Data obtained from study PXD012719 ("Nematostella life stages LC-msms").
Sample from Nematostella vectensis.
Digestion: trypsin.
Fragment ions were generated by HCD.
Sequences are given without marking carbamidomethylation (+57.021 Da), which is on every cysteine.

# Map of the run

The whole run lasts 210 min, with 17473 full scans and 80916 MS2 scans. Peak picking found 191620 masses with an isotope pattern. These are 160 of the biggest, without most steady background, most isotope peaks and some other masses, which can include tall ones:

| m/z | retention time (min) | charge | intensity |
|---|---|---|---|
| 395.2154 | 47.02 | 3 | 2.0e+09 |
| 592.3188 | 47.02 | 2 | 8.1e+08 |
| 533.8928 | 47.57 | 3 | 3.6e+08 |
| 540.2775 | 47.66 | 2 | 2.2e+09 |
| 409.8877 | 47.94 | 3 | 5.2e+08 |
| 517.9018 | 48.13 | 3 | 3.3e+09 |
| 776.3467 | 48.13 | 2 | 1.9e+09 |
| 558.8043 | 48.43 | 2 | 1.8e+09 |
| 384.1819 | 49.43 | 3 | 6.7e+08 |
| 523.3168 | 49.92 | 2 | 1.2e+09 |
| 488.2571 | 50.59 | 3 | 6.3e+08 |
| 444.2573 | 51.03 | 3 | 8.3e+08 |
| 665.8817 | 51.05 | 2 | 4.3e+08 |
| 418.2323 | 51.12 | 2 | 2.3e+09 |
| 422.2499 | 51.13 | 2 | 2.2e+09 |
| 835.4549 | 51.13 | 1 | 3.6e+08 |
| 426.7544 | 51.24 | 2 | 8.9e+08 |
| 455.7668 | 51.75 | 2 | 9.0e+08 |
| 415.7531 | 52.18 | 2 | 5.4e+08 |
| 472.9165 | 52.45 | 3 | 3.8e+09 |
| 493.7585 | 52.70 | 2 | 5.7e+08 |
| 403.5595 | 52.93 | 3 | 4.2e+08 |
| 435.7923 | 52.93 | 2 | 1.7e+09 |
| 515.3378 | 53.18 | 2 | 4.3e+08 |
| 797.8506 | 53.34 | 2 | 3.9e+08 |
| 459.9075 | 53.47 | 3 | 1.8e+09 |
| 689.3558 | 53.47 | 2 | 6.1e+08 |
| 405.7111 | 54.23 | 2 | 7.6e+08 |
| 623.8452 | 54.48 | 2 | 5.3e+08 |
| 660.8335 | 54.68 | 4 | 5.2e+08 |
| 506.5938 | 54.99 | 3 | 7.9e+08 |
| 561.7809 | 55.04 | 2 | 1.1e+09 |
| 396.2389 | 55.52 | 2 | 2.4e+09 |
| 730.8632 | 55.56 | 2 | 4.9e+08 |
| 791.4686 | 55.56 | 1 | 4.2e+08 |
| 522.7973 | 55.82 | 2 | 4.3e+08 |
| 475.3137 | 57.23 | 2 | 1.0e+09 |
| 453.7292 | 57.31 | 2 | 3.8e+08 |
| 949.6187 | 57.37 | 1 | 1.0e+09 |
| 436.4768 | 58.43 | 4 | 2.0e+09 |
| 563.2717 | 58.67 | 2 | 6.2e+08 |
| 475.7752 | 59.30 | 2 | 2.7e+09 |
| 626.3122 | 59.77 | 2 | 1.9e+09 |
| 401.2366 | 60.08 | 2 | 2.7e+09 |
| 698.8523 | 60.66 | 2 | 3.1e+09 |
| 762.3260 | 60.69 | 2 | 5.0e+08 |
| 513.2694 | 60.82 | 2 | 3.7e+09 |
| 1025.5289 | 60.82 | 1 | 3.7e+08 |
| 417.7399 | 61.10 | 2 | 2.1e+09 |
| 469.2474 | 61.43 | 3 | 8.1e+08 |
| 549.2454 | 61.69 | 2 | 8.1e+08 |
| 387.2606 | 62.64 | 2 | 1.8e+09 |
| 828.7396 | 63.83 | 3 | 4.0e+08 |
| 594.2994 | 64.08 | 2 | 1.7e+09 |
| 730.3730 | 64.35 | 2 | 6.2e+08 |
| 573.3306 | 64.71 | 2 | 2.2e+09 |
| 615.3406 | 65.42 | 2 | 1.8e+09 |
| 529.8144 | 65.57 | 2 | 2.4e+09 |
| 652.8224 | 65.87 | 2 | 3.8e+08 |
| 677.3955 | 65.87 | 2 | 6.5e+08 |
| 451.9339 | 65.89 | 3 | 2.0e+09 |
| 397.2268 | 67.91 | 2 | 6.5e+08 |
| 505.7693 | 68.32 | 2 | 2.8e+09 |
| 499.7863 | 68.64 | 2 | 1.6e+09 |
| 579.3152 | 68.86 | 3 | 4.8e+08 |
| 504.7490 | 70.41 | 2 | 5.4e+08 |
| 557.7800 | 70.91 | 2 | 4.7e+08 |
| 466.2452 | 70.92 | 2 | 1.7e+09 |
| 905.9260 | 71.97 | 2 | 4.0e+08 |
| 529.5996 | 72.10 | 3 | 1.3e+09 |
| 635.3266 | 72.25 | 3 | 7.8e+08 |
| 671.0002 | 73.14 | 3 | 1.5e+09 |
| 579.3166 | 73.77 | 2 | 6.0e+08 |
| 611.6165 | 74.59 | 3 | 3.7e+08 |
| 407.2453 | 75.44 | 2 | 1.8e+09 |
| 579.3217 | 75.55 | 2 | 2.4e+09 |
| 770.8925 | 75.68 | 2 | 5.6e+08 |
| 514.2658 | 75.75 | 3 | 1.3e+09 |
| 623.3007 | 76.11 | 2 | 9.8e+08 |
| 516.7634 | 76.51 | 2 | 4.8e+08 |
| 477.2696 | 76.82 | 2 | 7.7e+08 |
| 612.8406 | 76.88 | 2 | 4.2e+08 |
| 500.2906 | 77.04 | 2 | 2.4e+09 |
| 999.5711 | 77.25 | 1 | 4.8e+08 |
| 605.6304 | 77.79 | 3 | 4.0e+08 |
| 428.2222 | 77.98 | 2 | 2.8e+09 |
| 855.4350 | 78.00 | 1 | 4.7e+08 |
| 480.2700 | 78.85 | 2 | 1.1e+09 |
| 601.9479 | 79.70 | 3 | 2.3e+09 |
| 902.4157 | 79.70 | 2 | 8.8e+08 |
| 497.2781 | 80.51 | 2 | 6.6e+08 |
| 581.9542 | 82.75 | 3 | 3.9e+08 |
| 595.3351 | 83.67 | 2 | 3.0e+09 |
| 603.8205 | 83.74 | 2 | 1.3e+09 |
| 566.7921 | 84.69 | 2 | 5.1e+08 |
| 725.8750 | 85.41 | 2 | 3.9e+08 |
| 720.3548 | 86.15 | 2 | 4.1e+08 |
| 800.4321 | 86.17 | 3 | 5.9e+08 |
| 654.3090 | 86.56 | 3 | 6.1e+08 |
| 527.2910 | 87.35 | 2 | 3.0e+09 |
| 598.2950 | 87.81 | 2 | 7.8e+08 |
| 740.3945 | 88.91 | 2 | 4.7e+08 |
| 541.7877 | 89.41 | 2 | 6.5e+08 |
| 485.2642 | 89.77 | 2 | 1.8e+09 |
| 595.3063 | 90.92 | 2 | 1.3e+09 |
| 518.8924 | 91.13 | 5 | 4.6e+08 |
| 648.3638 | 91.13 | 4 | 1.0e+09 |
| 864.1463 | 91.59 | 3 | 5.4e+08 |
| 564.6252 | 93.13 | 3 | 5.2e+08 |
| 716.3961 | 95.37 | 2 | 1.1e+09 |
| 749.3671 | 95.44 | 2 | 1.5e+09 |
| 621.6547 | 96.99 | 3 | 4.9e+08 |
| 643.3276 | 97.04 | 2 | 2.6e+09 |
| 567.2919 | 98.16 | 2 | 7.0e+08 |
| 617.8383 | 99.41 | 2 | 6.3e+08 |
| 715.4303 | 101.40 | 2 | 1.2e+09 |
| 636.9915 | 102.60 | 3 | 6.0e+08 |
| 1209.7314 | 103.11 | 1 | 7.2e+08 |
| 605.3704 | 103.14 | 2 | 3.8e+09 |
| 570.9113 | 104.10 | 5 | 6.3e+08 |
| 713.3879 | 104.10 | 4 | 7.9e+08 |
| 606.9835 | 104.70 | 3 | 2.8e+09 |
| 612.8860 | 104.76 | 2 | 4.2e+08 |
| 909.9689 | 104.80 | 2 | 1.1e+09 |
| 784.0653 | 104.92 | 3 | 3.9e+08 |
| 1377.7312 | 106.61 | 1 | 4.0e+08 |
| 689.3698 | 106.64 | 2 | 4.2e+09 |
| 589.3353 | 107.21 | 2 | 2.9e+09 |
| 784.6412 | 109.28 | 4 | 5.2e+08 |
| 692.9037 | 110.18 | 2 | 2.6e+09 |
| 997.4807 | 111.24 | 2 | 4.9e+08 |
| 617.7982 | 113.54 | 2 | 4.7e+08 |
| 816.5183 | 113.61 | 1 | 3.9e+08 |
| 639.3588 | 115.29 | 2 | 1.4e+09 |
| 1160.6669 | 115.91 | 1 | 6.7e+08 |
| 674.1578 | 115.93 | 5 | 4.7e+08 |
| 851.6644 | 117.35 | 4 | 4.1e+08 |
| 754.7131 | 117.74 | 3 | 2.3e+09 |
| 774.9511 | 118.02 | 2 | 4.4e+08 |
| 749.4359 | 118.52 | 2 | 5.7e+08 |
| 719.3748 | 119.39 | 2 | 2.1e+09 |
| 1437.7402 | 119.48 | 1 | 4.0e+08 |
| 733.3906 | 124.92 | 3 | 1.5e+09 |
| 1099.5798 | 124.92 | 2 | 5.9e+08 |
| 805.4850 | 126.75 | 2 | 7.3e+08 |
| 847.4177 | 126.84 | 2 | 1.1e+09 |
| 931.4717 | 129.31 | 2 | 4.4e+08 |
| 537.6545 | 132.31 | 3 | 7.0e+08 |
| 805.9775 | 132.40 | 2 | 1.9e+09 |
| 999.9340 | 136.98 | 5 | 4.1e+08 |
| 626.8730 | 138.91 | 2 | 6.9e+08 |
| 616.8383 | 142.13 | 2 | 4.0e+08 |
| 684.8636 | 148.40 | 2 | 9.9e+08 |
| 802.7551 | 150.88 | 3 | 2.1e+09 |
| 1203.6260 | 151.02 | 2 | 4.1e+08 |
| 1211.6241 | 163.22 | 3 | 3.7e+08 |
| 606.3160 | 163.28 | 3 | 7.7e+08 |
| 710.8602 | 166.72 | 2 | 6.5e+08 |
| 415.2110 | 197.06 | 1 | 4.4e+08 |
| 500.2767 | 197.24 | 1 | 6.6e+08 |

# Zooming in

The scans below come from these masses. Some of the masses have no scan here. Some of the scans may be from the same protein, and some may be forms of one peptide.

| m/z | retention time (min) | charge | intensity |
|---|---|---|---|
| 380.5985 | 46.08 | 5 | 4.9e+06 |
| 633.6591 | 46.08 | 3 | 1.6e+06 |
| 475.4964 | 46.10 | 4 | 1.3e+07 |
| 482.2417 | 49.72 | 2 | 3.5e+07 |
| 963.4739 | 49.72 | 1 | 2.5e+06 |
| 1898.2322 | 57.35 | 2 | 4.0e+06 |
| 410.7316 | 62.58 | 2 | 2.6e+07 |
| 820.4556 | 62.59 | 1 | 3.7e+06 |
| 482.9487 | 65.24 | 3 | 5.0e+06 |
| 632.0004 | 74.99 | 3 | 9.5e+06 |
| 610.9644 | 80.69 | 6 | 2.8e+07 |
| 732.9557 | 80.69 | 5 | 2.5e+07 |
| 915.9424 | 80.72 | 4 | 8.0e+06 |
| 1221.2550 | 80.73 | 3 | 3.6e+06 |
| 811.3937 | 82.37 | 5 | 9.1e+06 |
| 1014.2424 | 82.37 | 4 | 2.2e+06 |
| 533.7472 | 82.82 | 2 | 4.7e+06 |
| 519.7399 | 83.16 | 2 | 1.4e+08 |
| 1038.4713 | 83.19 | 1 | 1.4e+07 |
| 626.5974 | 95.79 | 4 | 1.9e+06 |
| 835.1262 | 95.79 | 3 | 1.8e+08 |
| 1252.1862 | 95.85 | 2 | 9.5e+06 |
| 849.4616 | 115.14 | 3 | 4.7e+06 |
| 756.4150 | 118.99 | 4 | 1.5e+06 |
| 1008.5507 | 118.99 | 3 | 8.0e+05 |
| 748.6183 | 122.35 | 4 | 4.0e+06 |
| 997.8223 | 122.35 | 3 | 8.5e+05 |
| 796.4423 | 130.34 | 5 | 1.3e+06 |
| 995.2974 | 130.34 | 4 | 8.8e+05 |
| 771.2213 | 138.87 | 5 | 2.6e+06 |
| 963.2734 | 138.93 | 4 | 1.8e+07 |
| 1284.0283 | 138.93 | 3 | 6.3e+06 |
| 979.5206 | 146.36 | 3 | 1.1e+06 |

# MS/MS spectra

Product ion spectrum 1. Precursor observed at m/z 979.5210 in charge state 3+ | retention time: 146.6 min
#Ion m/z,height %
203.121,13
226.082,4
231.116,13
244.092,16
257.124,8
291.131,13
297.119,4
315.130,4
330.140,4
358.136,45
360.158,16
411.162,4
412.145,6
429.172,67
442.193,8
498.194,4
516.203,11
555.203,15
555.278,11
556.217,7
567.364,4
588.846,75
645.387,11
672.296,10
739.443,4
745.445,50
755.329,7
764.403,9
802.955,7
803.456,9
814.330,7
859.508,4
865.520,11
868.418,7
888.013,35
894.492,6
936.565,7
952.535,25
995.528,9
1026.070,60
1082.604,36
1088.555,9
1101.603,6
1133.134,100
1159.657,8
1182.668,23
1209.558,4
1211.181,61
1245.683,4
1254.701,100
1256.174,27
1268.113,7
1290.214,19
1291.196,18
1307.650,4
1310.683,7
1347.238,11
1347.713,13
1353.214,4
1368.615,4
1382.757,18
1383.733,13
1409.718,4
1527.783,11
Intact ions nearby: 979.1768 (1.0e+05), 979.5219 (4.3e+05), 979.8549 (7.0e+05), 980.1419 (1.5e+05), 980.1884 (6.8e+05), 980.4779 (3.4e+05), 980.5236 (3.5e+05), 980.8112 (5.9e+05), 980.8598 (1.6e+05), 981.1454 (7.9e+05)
Fragment assignments: 739.443 y7, 588.846 y11++, 645.387 y12++, 745.445 y14++, 802.955 y15++, 859.508 y16++, 888.013 y17++, 952.535 y18++, 1026.070 y19++, 1082.604 y20++, 1133.134 y21++, 1182.668 y22++, 1211.181 y23++, 1254.701 y24++, 1290.214 y25++, 1347.238 y26++, 1382.757 y27++, 244.092 b2, 358.136 b3, 429.172 b4, 516.203 b5, 672.296 b7, 1159.657 y11-NH3, 1245.683 y24-H2O++, 226.082 b2-H2O, 411.162 b4-H2O, 412.145 b4-NH3, 498.194 b5-H2O, 755.329 b8-H2O, 868.418 b9-H2O, 330.140 a3, 257.124 int ANA, 803.456 y15++ M+1
Matches: {"(carb)-EANASGVTLFEGLDSILPPSRPSGLPLR": 0.90}
Protein: Elongation factor 1-alpha (NEMVEDRAFT_v1g247215, A7SSW8)

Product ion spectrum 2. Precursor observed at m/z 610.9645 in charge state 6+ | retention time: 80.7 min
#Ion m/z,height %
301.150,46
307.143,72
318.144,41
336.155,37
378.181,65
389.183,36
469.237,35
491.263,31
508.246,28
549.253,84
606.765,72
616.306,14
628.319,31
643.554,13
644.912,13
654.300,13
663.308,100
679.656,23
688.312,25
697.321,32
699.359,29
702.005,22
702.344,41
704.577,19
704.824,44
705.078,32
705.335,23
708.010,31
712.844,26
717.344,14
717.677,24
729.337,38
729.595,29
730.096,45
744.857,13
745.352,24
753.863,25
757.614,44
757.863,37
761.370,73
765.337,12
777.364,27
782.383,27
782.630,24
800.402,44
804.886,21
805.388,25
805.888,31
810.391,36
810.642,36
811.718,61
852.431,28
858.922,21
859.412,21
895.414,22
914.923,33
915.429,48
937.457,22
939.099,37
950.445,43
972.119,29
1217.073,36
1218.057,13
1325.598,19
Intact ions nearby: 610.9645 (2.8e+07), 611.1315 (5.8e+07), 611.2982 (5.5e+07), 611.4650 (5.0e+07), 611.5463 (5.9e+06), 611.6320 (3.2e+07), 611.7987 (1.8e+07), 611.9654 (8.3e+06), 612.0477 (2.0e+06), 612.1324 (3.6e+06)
Fragment assignments: 307.143 y2, 378.181 y3, 491.263 y4, 628.319 y5, 699.359 y6, 800.402 y7, 937.457 y8, 469.237 y8++, 549.253 y9++, 606.765 y10++, 1325.598 y11, 663.308 y11++, 712.844 y12++, 761.370 y13++, 804.886 y14++, 914.923 y16++, 950.445 y17++, 679.656 y18+++, 717.344 y19+++, 1217.073 y22++, 811.718 y22+++, 895.414 y24+++, 939.099 y25+++, 972.119 y26+++, 336.155 b3, 654.300 y11-H2O++, 318.144 b3-H2O, 389.183 b4-H2O, 616.306 b6-H2O, 301.150 int TAQ, 717.677 y19+++ M+1, 805.388 y14++ M+1, 805.888 y14++ M+2, 915.429 y16++ M+1
Matches: {"SFTAQVIVMNHPGEIHAGYSPVLDCHTAHIACK": 0.99}
Protein: Elongation factor 1-alpha (NEMVEDRAFT_v1g247215, A7SSW8)

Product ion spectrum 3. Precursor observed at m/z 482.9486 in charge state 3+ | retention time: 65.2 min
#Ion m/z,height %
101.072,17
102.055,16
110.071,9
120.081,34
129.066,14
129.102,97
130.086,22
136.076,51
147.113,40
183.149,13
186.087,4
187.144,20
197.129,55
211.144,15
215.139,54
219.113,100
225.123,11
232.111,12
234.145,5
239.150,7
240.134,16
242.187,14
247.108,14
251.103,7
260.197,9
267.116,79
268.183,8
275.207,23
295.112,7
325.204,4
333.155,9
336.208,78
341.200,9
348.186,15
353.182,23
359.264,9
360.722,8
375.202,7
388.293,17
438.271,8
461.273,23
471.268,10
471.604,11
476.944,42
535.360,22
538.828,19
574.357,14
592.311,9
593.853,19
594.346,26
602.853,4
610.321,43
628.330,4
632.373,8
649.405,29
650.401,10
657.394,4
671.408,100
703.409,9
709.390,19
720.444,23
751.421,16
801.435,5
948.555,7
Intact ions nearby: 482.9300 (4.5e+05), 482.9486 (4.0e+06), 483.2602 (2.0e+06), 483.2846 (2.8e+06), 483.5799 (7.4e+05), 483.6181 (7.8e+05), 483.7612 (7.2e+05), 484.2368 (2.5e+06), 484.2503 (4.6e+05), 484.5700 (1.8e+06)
Fragment assignments: 147.113 y1, 275.207 y2, 388.293 y3, 535.360 y4, 268.183 y4++, 649.405 y5, 325.204 y5++, 720.444 y6, 360.722 y6++, 948.555 y8, 538.828 y9++, 602.853 y10++, 628.330 b5, 129.102 y1-H2O, 130.086 y1-NH3, 632.373 y5-NH3, 703.409 y6-NH3, 593.853 y10-H2O++, 594.346 y10-NH3++, 650.401 y11-H2O++, 225.123 b2-H2O, 353.182 b3-H2O, 610.321 b5-H2O, 709.390 b6-H2O, 102.055 a1, 215.139 a2, 476.944 precursor-H2O+++, 333.155 int ANF, 375.202 int NFL, 101.072 immonium Q, 120.081 immonium F
Matches: {"EIQKEVANFLKK": 0.99}
Protein: Elongation factor 1-alpha (NEMVEDRAFT_v1g247215, A7SSW8)

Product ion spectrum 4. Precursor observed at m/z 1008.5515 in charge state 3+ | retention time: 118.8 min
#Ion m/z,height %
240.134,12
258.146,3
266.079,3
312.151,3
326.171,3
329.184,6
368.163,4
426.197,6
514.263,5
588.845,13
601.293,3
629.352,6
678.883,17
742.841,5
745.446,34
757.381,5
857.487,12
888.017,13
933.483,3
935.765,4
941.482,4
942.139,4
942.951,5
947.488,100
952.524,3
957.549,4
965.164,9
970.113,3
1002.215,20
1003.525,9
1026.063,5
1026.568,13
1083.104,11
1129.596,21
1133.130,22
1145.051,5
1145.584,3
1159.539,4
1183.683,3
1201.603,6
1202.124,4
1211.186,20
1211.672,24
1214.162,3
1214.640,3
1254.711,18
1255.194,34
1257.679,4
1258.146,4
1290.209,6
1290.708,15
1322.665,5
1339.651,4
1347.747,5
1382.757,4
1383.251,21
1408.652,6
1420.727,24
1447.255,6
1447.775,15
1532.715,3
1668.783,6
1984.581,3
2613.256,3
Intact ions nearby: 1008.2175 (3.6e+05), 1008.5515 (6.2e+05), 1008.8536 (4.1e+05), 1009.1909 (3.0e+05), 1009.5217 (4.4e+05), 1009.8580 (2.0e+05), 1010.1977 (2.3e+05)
Fragment assignments: 588.845 y11++, 745.446 y14++, 888.017 y17++, 952.524 y18++, 1026.063 y19++, 1133.130 y21++, 1211.186 y23++, 1254.711 y24++, 1290.209 y25++, 1382.757 y27++, 1447.255 y28++, 258.146 b2, 329.184 b3, 514.263 b5, 601.293 b6, 757.381 b8, 240.134 b2-H2O, 312.151 b3-NH3, 426.197 b4-NH3, 1002.215 precursor-NH3+++, 1026.568 y19++ M+1, 1290.708 y25++ M+1, 1383.251 y27++ M+1
Matches: {"KEANASGVTLFEGLDSILPPSRPSGLPLR as its M+2 isotope": 0.90}
Protein: Elongation factor 1-alpha (NEMVEDRAFT_v1g247215, A7SSW8)

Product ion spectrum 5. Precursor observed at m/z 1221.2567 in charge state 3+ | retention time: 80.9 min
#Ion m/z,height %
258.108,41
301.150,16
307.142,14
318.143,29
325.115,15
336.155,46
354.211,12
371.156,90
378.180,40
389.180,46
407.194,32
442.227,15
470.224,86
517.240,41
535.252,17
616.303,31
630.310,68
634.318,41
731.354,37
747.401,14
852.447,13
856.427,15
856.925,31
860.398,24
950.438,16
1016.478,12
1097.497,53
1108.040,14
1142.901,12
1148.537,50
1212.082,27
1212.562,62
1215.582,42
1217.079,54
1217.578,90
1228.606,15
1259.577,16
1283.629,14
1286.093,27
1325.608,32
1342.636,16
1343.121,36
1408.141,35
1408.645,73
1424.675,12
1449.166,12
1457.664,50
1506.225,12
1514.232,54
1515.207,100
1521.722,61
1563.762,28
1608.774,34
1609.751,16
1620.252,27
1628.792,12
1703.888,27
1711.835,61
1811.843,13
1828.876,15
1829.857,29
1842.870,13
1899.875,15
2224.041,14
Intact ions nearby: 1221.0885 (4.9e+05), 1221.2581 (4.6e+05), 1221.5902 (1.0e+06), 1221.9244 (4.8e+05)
Fragment assignments: 307.142 y2, 378.180 y3, 1097.497 y9, 1325.608 y11, 1424.675 y12, 1521.722 y13, 1608.774 y14, 1828.876 y16, 1899.875 y17, 950.438 y17++, 1217.079 y22++, 1342.636 y24++, 1408.141 y25++, 1457.664 y26++, 1514.232 y27++, 1563.762 y28++, 336.155 b3, 407.194 b4, 535.252 b5, 634.318 b6, 747.401 b7, 1228.606 b11, 1811.843 y16-NH3, 1449.166 y26-NH3++, 318.143 b3-H2O, 389.180 b4-H2O, 517.240 b5-H2O, 616.303 b6-H2O, 301.150 int TAQ, 1217.578 y22++ M+1, 1408.645 y25++ M+1
Matches: {"SFTAQVIVMNHPGEIHAGYSPVLDCHTAHIACK as its M+1 isotope": 0.99}
Protein: Elongation factor 1-alpha (NEMVEDRAFT_v1g247215, A7SSW8)

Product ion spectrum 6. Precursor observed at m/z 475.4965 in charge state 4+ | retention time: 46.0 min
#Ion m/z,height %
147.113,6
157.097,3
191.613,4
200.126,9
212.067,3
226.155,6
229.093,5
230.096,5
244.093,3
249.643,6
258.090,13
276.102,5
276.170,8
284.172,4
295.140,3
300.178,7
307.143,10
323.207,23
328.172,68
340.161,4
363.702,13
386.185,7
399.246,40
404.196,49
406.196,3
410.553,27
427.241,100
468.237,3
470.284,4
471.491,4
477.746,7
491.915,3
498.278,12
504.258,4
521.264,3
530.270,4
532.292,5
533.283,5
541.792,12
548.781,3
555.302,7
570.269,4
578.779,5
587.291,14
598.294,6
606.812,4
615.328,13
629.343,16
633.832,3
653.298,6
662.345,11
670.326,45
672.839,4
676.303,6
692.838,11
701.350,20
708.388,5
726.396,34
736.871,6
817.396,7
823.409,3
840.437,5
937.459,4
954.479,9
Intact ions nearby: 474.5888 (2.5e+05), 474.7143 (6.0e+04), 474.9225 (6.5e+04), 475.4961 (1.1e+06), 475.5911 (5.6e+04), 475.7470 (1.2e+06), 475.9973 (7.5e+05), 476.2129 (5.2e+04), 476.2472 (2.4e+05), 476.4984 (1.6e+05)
Fragment assignments: 147.113 y1, 307.143 y2, 404.196 y3, 532.292 y4, 629.343 y5, 726.396 y6, 363.702 y6++, 840.437 y7, 954.479 y8, 477.746 y8++, 541.792 y9++, 615.328 y10++, 410.553 y10+++, 672.839 y11++, 701.350 y12++, 736.871 y13++, 328.172 b3, 427.241 b4, 498.278 b5, 249.643 b5++, 555.302 b6, 670.326 b7, 817.396 b8, 530.270 b10++, 587.291 b11++, 386.185 y3-H2O, 823.409 y7-NH3, 937.459 y8-NH3, 533.283 y9-NH3++, 606.812 y10-NH3++, 692.838 y12-NH3++, 653.298 b7-NH3, 521.264 b10-H2O++, 578.779 b11-NH3++, 300.178 a3, 399.246 a4, 470.284 a5, 226.155 int PK, 229.093 int NN, 230.096 int PC-CO, 244.093 int AGD, 258.090 int PC, 276.170 int FK, 323.207 int PPK, 504.258 int FKNN
Matches: {"RGNVAGDFKNNPPKPCK": 0.99}
Protein: Elongation factor 1-alpha (NEMVEDRAFT_v1g247215, A7SSW8)

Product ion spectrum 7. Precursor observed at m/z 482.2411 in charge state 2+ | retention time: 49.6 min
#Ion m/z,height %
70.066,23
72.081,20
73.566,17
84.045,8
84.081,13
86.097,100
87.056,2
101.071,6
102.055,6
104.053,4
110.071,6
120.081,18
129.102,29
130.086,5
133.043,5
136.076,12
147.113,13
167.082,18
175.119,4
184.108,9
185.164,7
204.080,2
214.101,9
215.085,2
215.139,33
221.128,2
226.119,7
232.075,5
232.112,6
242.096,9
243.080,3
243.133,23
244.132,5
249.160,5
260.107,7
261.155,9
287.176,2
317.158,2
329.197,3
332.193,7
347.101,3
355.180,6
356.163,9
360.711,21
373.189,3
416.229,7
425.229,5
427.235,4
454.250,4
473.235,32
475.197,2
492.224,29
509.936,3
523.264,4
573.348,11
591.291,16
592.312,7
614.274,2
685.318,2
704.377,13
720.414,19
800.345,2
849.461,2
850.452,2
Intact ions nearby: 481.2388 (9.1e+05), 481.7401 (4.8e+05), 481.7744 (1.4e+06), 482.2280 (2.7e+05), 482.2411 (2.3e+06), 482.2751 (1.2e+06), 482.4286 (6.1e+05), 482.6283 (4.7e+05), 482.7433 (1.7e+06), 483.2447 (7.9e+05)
Fragment assignments: 147.113 y1, 261.155 y2, 332.193 y3, 492.224 y4, 591.291 y5, 704.377 y6, 260.107 b2, 373.189 b3, 129.102 y1-H2O, 130.086 y1-NH3, 244.132 y2-NH3, 475.197 y4-NH3, 242.096 b2-H2O, 243.080 b2-NH3, 355.180 b3-H2O, 356.163 b3-NH3, 454.250 b4-H2O, 614.274 b5-H2O, 685.318 b6-H2O, 800.345 b7-NH3, 101.071 a1, 232.112 a2, 473.235 precursor-H2O++, 204.080 int CA-CO, 232.075 int CA, 72.081 immonium V, 84.045 immonium Q-NH3, 84.081 immonium K-NH3, 86.097 immonium L/I, 87.056 immonium N, 104.053 immonium M, 133.043 immonium C(cam)
Matches: {"QMLVCANK": 0.99}
Protein: Elongation factor 1-alpha (NEMVEDRAFT_v1g247215, A7SSW8)

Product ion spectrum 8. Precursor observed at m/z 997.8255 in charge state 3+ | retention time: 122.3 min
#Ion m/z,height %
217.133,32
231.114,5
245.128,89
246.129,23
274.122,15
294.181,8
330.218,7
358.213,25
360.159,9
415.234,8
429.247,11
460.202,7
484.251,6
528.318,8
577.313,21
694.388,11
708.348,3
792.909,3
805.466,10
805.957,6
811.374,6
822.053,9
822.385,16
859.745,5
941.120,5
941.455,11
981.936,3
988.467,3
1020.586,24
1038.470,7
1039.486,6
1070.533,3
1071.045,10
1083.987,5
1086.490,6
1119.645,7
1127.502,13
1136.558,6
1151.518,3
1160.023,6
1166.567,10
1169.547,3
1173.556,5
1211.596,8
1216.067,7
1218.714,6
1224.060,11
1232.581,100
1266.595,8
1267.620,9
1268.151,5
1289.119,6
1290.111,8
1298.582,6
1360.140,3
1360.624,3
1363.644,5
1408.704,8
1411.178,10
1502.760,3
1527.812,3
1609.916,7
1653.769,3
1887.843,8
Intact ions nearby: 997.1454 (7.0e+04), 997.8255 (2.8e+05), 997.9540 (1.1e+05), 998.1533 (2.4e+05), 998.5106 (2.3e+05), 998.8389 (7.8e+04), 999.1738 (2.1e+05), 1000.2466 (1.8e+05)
Fragment assignments: 294.181 y2, 577.313 y4, 708.348 y5, 822.385 y6, 1038.470 y8, 1166.567 y9, 1408.704 y11, 1653.769 y13, 981.936 y16++, 1083.987 y18++, 1127.502 y19++, 1232.581 y21++, 1289.119 y22++, 1411.178 y24++, 941.120 y24+++, 415.234 b4, 528.318 b5, 1224.060 y21-NH3++, 358.213 int PFI, 941.455 y24+++ M+1
Matches: {"AVPFIPISGFHGDNMLEKSENMPWFK": 0.99}
Protein: Elongation factor 1-alpha (NEMVEDRAFT_v1g247215, A7SSW8)

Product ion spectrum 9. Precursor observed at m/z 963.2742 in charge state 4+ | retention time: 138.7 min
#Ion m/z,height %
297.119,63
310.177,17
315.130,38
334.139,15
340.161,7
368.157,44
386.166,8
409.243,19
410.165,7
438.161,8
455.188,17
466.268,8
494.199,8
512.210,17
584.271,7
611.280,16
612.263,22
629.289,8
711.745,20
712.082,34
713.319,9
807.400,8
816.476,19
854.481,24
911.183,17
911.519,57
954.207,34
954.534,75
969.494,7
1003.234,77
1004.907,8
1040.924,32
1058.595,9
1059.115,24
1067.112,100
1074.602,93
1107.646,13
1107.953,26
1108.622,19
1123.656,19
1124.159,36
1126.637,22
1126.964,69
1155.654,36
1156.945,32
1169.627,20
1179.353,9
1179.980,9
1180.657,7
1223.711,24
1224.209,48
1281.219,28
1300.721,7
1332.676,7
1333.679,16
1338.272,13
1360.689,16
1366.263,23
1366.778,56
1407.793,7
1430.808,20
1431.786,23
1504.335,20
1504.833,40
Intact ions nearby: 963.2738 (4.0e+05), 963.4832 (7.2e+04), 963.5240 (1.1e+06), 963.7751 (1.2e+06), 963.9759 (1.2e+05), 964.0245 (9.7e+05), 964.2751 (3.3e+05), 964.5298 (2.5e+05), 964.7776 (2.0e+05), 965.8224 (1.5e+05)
Fragment assignments: 310.177 y2, 409.243 y3, 1067.112 y19++, 711.745 y19+++, 1123.656 y20++, 1223.711 y22++, 1281.219 y23++, 854.481 y23+++, 1366.263 y25++, 911.183 y25+++, 1430.808 y26++, 954.207 y26+++, 1504.335 y27++, 1003.234 y27+++, 1040.924 y28+++, 1074.602 y29+++, 1107.646 y30+++, 1126.637 y31+++, 1155.654 y32+++, 315.130 b3, 386.166 b4, 629.289 b7, 1058.595 y19-NH3++, 297.119 b3-H2O, 368.157 b4-H2O, 455.188 b5-H2O, 512.210 b6-H2O, 611.280 b7-H2O, 612.263 b7-NH3, 713.319 b8-NH3, 334.139 int FEG, 712.082 y19+++ M+1, 954.534 y26+++ M+1, 1124.159 y20++ M+1, 1126.964 y31+++ M+1, 1224.209 y22++ M+1, 1504.833 y27++ M+1
Matches: {"EANASGVTLFEGLDSILPPSRPSGLPLRLPLQDVYK": 0.90}
Protein: Elongation factor 1-alpha (NEMVEDRAFT_v1g247215, A7SSW8)

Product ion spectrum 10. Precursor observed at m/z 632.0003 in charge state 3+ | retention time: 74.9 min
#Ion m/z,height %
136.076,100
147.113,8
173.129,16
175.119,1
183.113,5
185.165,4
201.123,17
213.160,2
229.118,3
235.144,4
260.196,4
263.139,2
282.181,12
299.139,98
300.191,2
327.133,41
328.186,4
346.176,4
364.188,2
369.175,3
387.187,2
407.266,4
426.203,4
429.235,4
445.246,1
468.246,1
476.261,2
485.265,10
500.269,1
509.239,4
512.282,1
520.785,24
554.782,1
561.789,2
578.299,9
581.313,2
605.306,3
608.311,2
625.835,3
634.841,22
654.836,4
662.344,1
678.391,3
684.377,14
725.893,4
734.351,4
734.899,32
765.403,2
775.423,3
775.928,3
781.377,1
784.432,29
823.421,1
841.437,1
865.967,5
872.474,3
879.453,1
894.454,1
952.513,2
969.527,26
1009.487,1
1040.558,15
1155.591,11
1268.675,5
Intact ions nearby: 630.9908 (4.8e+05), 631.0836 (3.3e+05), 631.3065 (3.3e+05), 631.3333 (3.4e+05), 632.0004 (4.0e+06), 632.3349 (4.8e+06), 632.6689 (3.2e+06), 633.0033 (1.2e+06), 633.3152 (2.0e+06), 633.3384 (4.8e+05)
Fragment assignments: 147.113 y1, 260.196 y2, 407.266 y3, 678.391 y5, 872.474 y7, 969.527 y8, 485.265 y8++, 1040.558 y9, 520.785 y9++, 1155.591 y10, 578.299 y10++, 1268.675 y11, 634.841 y11++, 684.377 y12++, 734.899 y13++, 784.432 y14++, 865.967 y15++, 327.133 b2, 426.203 b3, 476.261 y8-H2O++, 625.835 y11-H2O++, 725.893 y13-H2O++, 775.423 y14-H2O++, 509.239 b4-H2O, 608.311 b5-H2O, 299.139 a2, 173.129 int VT-CO, 183.113 int VT-H2O, 185.165 int VI-CO, 201.123 int VT, 213.160 int VI, 229.118 int ID, 235.144 int YV-CO, 263.139 int YV, 282.181 int VTV-H2O, 300.191 int VTV, 328.186 int VID, 346.176 int YVT-H2O, 364.188 int YVT, 429.235 int TVID, 136.076 immonium Y, 775.928 y14-H2O++ M+1
Matches: {"YYVTVIDAPGHRDFIK": 0.99}
Protein: Elongation factor 1-alpha (NEMVEDRAFT_v1g247215, A7SSW8)

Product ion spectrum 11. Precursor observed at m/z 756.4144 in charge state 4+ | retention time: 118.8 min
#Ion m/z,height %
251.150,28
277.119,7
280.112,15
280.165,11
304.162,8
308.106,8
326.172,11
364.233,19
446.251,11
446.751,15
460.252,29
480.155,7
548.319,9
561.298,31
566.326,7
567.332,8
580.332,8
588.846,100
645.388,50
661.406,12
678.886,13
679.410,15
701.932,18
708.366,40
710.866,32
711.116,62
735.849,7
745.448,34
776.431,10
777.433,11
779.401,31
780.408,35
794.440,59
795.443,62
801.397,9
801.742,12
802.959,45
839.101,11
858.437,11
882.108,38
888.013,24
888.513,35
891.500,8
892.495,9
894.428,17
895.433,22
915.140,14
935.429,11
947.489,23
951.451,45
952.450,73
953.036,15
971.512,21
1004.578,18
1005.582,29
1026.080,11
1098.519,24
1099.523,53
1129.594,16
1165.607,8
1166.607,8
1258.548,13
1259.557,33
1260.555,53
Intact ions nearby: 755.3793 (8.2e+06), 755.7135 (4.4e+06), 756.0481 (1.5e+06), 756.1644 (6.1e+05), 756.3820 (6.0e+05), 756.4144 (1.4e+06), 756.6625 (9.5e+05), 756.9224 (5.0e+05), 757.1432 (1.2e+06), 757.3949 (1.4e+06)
Fragment assignments: 588.846 y11++, 645.388 y12++, 701.932 y13++, 745.448 y14++, 802.959 y15++, 888.013 y17++, 1026.080 y19++, 858.437 b9, 971.512 b10, 580.332 y11-NH3++, 794.440 y15-NH3++, 801.397 b16-H2O++, 888.513 y17++ M+1
Matches: {"KEANASGVTLFEGLDSILPPSRPSGLPLR as its M+1 isotope": 0.90}
Protein: Elongation factor 1-alpha (NEMVEDRAFT_v1g247215, A7SSW8)

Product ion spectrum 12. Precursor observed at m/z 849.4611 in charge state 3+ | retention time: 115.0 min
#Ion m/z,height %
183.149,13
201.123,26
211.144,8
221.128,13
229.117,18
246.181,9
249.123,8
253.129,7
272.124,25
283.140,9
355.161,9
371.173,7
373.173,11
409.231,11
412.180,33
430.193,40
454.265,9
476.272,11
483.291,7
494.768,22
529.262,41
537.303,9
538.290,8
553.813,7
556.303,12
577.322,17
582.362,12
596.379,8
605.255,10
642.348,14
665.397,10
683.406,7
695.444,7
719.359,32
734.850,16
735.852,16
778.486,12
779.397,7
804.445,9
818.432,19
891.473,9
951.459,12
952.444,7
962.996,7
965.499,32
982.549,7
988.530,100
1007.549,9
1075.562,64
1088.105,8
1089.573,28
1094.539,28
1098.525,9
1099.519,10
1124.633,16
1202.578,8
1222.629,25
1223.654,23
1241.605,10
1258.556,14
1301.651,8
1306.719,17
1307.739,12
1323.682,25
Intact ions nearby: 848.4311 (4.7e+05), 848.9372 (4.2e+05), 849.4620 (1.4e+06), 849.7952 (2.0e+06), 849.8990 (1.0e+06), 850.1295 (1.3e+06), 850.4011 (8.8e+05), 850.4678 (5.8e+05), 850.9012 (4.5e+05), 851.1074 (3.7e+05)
Fragment assignments: 246.181 y2, 476.272 y4, 577.322 y5, 804.445 y7, 891.473 y8, 988.530 y9, 494.768 y9++, 1075.562 y10, 538.290 y10++, 1222.629 y11, 1323.682 y12, 272.124 b2, 373.173 b3, 430.193 b4, 529.262 b5, 642.348 b6, 1124.633 b11, 355.161 b3-H2O, 412.180 b4-H2O, 1007.549 b10-H2O, 553.813 b11-H2O++, 201.123 int TV, 221.128 int TF-CO, 229.117 int EV, 249.123 int TF, 454.265 int PGTVV
Matches: {"(carb)-VETGVLKPGTVVTFSPSNITTEVK": 0.90}
Protein: Elongation factor 1-alpha (NEMVEDRAFT_v1g247215, A7SSW8)

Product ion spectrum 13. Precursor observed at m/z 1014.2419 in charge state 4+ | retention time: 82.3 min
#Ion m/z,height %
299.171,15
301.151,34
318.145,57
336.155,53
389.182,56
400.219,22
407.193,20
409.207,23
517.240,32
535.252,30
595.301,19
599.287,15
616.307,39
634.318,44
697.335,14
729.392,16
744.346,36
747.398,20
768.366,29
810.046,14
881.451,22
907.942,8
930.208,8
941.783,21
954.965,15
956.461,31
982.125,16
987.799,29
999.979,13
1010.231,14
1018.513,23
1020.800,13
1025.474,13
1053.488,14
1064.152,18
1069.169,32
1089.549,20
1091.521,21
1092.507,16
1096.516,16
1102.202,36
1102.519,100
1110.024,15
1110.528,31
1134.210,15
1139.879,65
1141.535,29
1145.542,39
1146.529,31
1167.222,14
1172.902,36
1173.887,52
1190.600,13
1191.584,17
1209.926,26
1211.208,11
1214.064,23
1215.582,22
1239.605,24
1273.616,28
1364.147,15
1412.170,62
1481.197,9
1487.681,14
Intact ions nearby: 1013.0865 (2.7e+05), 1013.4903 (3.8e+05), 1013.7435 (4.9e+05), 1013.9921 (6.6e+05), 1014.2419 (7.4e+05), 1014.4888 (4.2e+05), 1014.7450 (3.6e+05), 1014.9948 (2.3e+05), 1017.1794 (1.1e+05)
Fragment assignments: 409.207 y3, 697.335 y5, 768.366 y6, 881.451 y7, 1018.513 y8, 1089.549 y9, 1190.600 y10, 1487.681 y12, 744.346 y12++, 907.942 y15++, 956.461 y16++, 999.979 y17++, 1110.024 y19++, 1145.542 y20++, 1214.064 y21++, 1412.170 y25++, 941.783 y25+++, 1025.474 y27+++, 1069.169 y28+++, 1139.879 y30+++, 1172.902 y31+++, 1215.582 y32+++, 954.965 y34++++, 336.155 b3, 407.193 b4, 535.252 b5, 634.318 b6, 747.398 b7, 318.145 b3-H2O, 389.182 b4-H2O, 517.240 b5-H2O, 616.307 b6-H2O, 729.392 b7-H2O, 1110.528 b21-NH3++, 1273.616 b24-H2O++, 299.171 int AQV, 301.151 int TAQ, 400.219 int TAQV
Matches: {"SFTAQVIVMNHPGEIHAGYSPVLDCHTAHIACKFDK as its M+3 isotope": 0.90, "SFTAQVIVMN(deam)HPGEIHAGYSPVLDCHTAHIACKFDK as its M+2 isotope": 0.10}
Protein: Elongation factor 1-alpha (NEMVEDRAFT_v1g247215, A7SSW8)

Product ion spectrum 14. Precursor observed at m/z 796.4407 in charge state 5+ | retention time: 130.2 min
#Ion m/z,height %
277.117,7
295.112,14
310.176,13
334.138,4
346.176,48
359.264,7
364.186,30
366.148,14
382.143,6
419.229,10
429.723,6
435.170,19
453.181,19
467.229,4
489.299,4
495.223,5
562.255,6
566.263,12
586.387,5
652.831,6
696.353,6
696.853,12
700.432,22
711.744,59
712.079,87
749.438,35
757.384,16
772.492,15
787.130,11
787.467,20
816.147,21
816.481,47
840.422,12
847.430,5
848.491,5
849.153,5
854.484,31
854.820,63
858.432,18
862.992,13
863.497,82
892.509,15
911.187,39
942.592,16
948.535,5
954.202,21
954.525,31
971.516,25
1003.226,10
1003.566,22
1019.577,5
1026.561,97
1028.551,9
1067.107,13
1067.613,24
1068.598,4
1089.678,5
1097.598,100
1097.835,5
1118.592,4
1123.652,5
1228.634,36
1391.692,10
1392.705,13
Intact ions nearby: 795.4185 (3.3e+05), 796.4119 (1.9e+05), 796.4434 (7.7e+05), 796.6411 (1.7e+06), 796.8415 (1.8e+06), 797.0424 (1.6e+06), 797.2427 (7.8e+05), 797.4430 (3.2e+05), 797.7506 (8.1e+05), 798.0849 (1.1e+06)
Relative to scan 9, this peptide measures about 128.10 Da heavier. Shared peaks include that scan's y2, y19++, y19+++, y20++, y23+++, y25+++, y26+++ and y27+++. Moved by the same mass: that scan's b7 to 757.384 (b8 here).
Fragment assignments: 310.176 y2, 848.491 y15++, 1067.107 y19++, 711.744 y19+++, 1123.652 y20++, 749.438 y20+++, 787.130 y21+++, 816.147 y22+++, 854.484 y23+++, 911.187 y25+++, 954.202 y26+++, 1003.226 y27+++, 757.384 b8, 858.432 b9, 429.723 b9++, 971.516 b10, 1118.592 b11, 652.831 b13++, 840.422 b9-H2O, 334.138 int FEG, 712.079 y19+++ M+1, 787.467 y21+++ M+1, 816.481 y22+++ M+1, 854.820 y23+++ M+1, 1003.566 y27+++ M+1, 1067.613 y19++ M+1
Matches: {"KEANASGVTLFEGLDSILPPSRPSGLPLRLPLQDVYK": 0.90}
Protein: Elongation factor 1-alpha (NEMVEDRAFT_v1g247215, A7SSW8)
Likely co-fragmented peptide: LSYMAYYNNLVLK, 2+, precursor 796.41. Ions: 359.264 y3, 364.186 b3, 495.223 b4, 566.263 b5, 700.432 y6, 863.497 y7, 1026.561 y8, 1097.598 y9, 1228.634 y10

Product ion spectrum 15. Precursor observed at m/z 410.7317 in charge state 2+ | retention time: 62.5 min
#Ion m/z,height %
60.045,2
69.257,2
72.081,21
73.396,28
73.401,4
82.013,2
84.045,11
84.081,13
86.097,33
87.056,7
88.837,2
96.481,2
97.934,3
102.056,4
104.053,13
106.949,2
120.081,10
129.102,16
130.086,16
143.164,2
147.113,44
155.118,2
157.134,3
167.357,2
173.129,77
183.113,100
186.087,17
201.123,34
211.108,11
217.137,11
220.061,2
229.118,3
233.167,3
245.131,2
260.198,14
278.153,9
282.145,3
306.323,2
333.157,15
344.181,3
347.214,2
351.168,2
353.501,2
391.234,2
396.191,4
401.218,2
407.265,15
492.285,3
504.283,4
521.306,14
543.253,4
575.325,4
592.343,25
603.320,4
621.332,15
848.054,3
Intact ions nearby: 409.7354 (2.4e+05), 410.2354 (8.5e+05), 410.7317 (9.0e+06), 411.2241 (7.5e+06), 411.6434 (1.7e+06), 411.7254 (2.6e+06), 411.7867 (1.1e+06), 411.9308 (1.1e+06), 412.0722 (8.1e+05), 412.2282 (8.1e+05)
Fragment assignments: 147.113 y1, 260.198 y2, 407.265 y3, 521.306 y4, 592.343 y5, 229.118 b2, 129.102 y1-H2O, 130.086 y1-NH3, 504.283 y4-NH3, 575.325 y5-NH3, 211.108 b2-H2O, 282.145 b3-H2O, 396.191 b4-H2O, 543.253 b5-H2O, 102.056 a1, 201.123 a2, 186.087 int AN, 333.157 int ANF, 72.081 immonium V, 84.045 immonium E-H2O, 84.081 immonium K-NH3, 86.097 immonium L/I, 87.056 immonium N, 120.081 immonium F
Matches: {"EVANFLK": 0.99}
Protein: Elongation factor 1-alpha (NEMVEDRAFT_v1g247215, A7SSW8)

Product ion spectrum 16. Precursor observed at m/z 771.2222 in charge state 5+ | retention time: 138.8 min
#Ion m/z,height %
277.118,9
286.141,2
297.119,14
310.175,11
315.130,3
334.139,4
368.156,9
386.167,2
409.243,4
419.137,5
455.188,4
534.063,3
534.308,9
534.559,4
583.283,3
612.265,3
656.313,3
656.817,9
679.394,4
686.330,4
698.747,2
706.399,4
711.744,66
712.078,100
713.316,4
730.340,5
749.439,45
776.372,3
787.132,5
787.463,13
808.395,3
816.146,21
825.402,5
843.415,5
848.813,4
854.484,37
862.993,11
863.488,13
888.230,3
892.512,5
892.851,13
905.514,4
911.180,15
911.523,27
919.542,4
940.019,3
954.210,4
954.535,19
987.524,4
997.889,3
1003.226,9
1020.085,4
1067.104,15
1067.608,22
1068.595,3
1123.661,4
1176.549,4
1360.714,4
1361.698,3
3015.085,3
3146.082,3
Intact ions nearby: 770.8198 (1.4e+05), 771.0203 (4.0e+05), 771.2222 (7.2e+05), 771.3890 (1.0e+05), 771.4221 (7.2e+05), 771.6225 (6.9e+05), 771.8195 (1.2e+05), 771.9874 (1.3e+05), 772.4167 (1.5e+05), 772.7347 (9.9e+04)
Fragment assignments: 310.175 y2, 409.243 y3, 679.394 y18+++, 1067.104 y19++, 711.744 y19+++, 1123.661 y20++, 749.439 y20+++, 787.132 y21+++, 816.146 y22+++, 854.484 y23+++, 911.180 y25+++, 954.210 y26+++, 1003.226 y27+++, 315.130 b3, 386.167 b4, 730.340 b8, 843.415 b9, 1176.549 b12, 297.119 b3-H2O, 368.156 b4-H2O, 455.188 b5-H2O, 612.265 b7-NH3, 713.316 b8-NH3, 825.402 b9-H2O, 277.118 int FE, 286.141 int GLD, 334.139 int FEG, 712.078 y19+++ M+1, 787.463 y21+++ M+1, 1067.608 y19++ M+1
Matches: {"EANASGVTLFEGLDSILPPSRPSGLPLRLPLQDVYK as its M+2 isotope": 0.90}
Protein: Elongation factor 1-alpha (NEMVEDRAFT_v1g247215, A7SSW8)

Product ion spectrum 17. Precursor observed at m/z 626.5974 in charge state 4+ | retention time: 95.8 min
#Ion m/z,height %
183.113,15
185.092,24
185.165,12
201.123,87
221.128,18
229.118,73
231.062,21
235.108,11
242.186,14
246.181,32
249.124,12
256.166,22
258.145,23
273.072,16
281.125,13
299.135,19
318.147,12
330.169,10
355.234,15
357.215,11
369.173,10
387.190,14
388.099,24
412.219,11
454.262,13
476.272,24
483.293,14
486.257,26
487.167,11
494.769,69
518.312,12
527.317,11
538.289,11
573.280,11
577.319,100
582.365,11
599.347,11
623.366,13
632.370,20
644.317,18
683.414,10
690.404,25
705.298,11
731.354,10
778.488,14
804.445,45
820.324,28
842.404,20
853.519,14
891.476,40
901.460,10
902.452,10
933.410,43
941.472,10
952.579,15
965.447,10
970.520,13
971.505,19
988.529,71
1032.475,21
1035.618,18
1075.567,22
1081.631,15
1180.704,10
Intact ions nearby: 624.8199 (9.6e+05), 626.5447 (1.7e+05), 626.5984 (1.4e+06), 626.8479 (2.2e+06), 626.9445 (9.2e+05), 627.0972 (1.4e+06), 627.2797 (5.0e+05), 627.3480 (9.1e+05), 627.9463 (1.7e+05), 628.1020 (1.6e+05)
Compared with scan 12, the neutral mass is about 43.00 Da lighter. Recurring here: scan 12's y4, y5, y7, y8, y9, y9++, y10 and y10++. Moved by the same mass: scan 12's b2 to 229.118, b3 to 330.169, b4 to 387.190, b5 to 486.257, b6 to 599.347.
Fragment assignments: 246.181 y2, 476.272 y4, 577.319 y5, 690.404 y6, 804.445 y7, 891.476 y8, 988.529 y9, 494.769 y9++, 1075.567 y10, 538.289 y10++, 229.118 b2, 330.169 b3, 387.190 b4, 486.257 b5, 599.347 b6, 1081.631 b11, 1180.704 b12, 357.215 y3-H2O, 970.520 y9-H2O, 971.505 y9-NH3, 369.173 b4-H2O, 632.370 b13-H2O++, 201.123 a2, 185.092 int SP, 221.128 int TF-CO, 235.108 int FS, 242.186 int LK, 249.124 int TF, 258.145 int TGV, 281.125 int PSN-H2O, 299.135 int PSN, 412.219 int PSNI
Matches: {"VETGVLKPGTVVTFSPSNITTEVK": 0.99}
Protein: Elongation factor 1-alpha (NEMVEDRAFT_v1g247215, A7SSW8)

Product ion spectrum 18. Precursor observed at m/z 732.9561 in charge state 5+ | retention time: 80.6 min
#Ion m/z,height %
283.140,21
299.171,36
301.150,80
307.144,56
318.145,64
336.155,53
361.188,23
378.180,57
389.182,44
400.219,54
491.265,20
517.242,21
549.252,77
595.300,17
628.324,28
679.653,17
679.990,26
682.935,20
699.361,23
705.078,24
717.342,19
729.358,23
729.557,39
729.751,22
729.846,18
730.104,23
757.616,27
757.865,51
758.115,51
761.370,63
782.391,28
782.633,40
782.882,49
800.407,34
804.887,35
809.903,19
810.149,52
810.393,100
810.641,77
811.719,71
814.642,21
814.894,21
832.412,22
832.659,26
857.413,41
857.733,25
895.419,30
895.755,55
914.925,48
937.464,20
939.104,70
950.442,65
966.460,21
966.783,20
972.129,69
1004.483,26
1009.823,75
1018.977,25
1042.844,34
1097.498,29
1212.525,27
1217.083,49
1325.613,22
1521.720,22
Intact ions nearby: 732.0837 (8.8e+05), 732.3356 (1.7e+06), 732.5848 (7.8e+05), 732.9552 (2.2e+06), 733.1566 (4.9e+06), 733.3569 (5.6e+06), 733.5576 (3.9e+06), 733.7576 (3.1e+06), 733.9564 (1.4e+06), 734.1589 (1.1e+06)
The same neutral mass as scan 2, at another charge and at about the same time. Shared peaks include that scan's y17++, y18+++, y19+++, y22++, y22+++, y24+++, y25+++ and y26+++.
Fragment assignments: 307.144 y2, 378.180 y3, 491.265 y4, 628.324 y5, 699.361 y6, 800.407 y7, 937.464 y8, 1097.498 y9, 549.252 y9++, 1212.525 y10, 1325.613 y11, 1521.720 y13, 761.370 y13++, 804.887 y14++, 914.925 y16++, 950.442 y17++, 1018.977 y18++, 679.653 y18+++, 717.342 y19+++, 1217.083 y22++, 811.719 y22+++, 857.413 y23+++, 895.419 y24+++, 939.104 y25+++, 972.129 y26+++, 1009.823 y27+++, 1042.844 y28+++, 336.155 b3, 782.391 y7-H2O, 318.145 b3-H2O, 389.182 b4-H2O, 517.242 b5-H2O, 729.358 precursor-H2O^5, 729.557 precursor-NH3^5, 283.140 int TAQ-H2O, 299.171 int AQV, 301.150 int TAQ, 400.219 int TAQV, 679.990 y18+++ M+1, 729.751 precursor-NH3^5 M+1, 895.755 y24+++ M+1
Matches: {"SFTAQVIVMNHPGEIHAGYSPVLDCHTAHIACK": 0.99}
Protein: Elongation factor 1-alpha (NEMVEDRAFT_v1g247215, A7SSW8)

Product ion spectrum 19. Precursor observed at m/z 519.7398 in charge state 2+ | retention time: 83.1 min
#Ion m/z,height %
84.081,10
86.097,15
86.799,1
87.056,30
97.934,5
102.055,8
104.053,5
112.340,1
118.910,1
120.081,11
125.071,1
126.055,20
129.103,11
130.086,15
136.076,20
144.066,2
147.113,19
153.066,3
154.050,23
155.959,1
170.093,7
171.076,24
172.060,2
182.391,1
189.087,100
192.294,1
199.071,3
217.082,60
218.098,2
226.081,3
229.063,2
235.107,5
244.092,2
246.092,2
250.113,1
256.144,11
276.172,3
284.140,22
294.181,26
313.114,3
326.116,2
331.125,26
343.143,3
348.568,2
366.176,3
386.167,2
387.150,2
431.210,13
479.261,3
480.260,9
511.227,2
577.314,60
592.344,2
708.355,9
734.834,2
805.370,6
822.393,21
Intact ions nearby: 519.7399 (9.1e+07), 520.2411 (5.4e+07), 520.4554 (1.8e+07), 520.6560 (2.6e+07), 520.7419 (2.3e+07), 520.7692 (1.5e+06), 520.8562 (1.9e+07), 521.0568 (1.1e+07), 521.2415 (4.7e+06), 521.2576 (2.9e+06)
Compared with scan 8, the neutral mass is about 1952.99 Da lighter. The peaks in common include scan 8's y2, y4, y5 and y6.
Fragment assignments: 147.113 y1, 294.181 y2, 480.260 y3, 577.314 y4, 708.355 y5, 822.393 y6, 217.082 b2, 331.125 b3, 129.103 y1-H2O, 130.086 y1-NH3, 276.172 y2-H2O, 805.370 y6-NH3, 199.071 b2-H2O, 313.114 b3-H2O, 189.087 a2, 511.227 precursor-NH3++, 218.098 int NM-CO, 226.081 int EN-H2O, 244.092 int EN, 246.092 int NM, 256.144 int PW-CO, 284.140 int PW, 343.143 int NMP, 431.210 int PWF, 84.081 immonium K-NH3, 87.056 immonium N, 102.055 immonium E, 104.053 immonium M, 120.081 immonium F
Matches: {"SENMPWFK": 0.99}
Protein: Elongation factor 1-alpha (NEMVEDRAFT_v1g247215, A7SSW8)

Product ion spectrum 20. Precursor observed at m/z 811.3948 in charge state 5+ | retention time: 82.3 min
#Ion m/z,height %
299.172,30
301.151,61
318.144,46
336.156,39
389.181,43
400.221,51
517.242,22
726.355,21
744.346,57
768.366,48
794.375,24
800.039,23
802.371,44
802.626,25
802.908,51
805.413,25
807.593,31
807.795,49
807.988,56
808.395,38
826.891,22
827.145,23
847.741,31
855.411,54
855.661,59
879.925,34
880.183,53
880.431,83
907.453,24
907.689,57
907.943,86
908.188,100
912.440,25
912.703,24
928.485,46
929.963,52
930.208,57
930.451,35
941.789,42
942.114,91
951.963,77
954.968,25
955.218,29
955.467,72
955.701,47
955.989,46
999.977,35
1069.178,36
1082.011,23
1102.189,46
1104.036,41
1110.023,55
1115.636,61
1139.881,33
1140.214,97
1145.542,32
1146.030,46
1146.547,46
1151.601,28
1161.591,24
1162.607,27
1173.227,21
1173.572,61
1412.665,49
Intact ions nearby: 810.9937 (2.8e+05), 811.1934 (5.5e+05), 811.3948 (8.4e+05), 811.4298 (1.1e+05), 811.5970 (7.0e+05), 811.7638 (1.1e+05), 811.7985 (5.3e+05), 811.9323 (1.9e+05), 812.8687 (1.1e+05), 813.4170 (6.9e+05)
Fragment assignments: 768.366 y6, 744.346 y12++, 907.943 y15++, 999.977 y17++, 1110.023 y19++, 1145.542 y20++, 941.789 y25+++, 1069.178 y28+++, 1102.189 y29+++, 1139.881 y30+++, 336.156 b3, 855.411 b24+++, 1173.572 y10-NH3, 318.144 b3-H2O, 389.181 b4-H2O, 517.242 b5-H2O, 807.593 precursor-NH3^5, 299.172 int AQV, 301.151 int TAQ, 400.221 int TAQV, 807.795 precursor-NH3^5 M+1, 1140.214 y30+++ M+1
Matches: {"SFTAQVIVMNHPGEIHAGYSPVLDCHTAHIACKFDK as its M+2 isotope": 0.80, "SFTAQVIVMN(deam)HPGEIHAGYSPVLDCHTAHIACKFDK as its M+1 isotope": 0.05}
Protein: Elongation factor 1-alpha (NEMVEDRAFT_v1g247215, A7SSW8)

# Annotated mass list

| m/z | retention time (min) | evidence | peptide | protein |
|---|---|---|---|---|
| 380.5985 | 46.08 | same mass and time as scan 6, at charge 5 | RGNVAGDFKNNPPKPCK | Elongation factor 1-alpha (A7SSW8) |
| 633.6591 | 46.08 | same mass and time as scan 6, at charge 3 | RGNVAGDFKNNPPKPCK | Elongation factor 1-alpha (A7SSW8) |
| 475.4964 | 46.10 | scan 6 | RGNVAGDFKNNPPKPCK | Elongation factor 1-alpha (A7SSW8) |
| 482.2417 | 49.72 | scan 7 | QMLVCANK | Elongation factor 1-alpha (A7SSW8) |
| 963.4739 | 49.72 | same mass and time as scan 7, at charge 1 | QMLVCANK | Elongation factor 1-alpha (A7SSW8) |
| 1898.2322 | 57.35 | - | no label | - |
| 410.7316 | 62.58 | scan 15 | EVANFLK | Elongation factor 1-alpha (A7SSW8) |
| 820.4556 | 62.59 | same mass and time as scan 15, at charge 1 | EVANFLK | Elongation factor 1-alpha (A7SSW8) |
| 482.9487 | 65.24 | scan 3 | EIQKEVANFLKK | Elongation factor 1-alpha (A7SSW8) |
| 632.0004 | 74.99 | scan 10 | YYVTVIDAPGHRDFIK | Elongation factor 1-alpha (A7SSW8) |
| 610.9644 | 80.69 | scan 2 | SFTAQVIVMNHPGEIHAGYSPVLDCHTAHIACK | Elongation factor 1-alpha (A7SSW8) |
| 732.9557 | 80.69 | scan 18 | SFTAQVIVMNHPGEIHAGYSPVLDCHTAHIACK | Elongation factor 1-alpha (A7SSW8) |
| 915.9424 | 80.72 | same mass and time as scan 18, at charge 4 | SFTAQVIVMNHPGEIHAGYSPVLDCHTAHIACK | Elongation factor 1-alpha (A7SSW8) |
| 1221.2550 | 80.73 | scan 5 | SFTAQVIVMNHPGEIHAGYSPVLDCHTAHIACK as its M+1 isotope | Elongation factor 1-alpha (A7SSW8) |
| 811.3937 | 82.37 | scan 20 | SFTAQVIVMNHPGEIHAGYSPVLDCHTAHIACKFDK as its M+2 isotope (uncertain) | Elongation factor 1-alpha (A7SSW8) |
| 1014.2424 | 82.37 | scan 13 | SFTAQVIVMNHPGEIHAGYSPVLDCHTAHIACKFDK as its M+3 isotope | Elongation factor 1-alpha (A7SSW8) |
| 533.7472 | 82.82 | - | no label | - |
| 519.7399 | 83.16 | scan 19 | SENMPWFK | Elongation factor 1-alpha (A7SSW8) |
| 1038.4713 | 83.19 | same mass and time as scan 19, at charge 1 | SENMPWFK | Elongation factor 1-alpha (A7SSW8) |
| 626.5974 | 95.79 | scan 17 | VETGVLKPGTVVTFSPSNITTEVK | Elongation factor 1-alpha (A7SSW8) |
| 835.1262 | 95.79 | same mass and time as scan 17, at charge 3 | VETGVLKPGTVVTFSPSNITTEVK | Elongation factor 1-alpha (A7SSW8) |
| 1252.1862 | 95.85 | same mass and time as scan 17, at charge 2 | VETGVLKPGTVVTFSPSNITTEVK | Elongation factor 1-alpha (A7SSW8) |
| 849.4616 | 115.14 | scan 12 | (carb)-VETGVLKPGTVVTFSPSNITTEVK | Elongation factor 1-alpha (A7SSW8) |
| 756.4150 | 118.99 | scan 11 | KEANASGVTLFEGLDSILPPSRPSGLPLR as its M+1 isotope | Elongation factor 1-alpha (A7SSW8) |
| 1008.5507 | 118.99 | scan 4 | KEANASGVTLFEGLDSILPPSRPSGLPLR as its M+2 isotope | Elongation factor 1-alpha (A7SSW8) |
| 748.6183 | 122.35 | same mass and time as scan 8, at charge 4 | AVPFIPISGFHGDNMLEKSENMPWFK | Elongation factor 1-alpha (A7SSW8) |
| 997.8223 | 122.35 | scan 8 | AVPFIPISGFHGDNMLEKSENMPWFK | Elongation factor 1-alpha (A7SSW8) |
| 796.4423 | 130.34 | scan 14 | KEANASGVTLFEGLDSILPPSRPSGLPLRLPLQDVYK | Elongation factor 1-alpha (A7SSW8) |
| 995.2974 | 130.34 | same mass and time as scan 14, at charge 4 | KEANASGVTLFEGLDSILPPSRPSGLPLRLPLQDVYK | Elongation factor 1-alpha (A7SSW8) |
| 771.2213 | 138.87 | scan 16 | EANASGVTLFEGLDSILPPSRPSGLPLRLPLQDVYK as its M+2 isotope | Elongation factor 1-alpha (A7SSW8) |
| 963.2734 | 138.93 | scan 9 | EANASGVTLFEGLDSILPPSRPSGLPLRLPLQDVYK | Elongation factor 1-alpha (A7SSW8) |
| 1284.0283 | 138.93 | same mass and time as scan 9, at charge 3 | EANASGVTLFEGLDSILPPSRPSGLPLRLPLQDVYK | Elongation factor 1-alpha (A7SSW8) |
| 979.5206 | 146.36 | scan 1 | (carb)-EANASGVTLFEGLDSILPPSRPSGLPLR | Elongation factor 1-alpha (A7SSW8) |

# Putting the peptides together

- Scans 1, 2, 3, 4, 5, 6, 7, 8, 9, 10, 11, 12, 13, 14, 15, 16, 17, 18, 19 and 20: 14 peptides of Elongation factor 1-alpha (NEMVEDRAFT_v1g247215, A7SSW8). These scans cover residues 85-100, 147-154, 169-180, 187-212, 225-261, 273-296 and 328-380 of its 472 residues.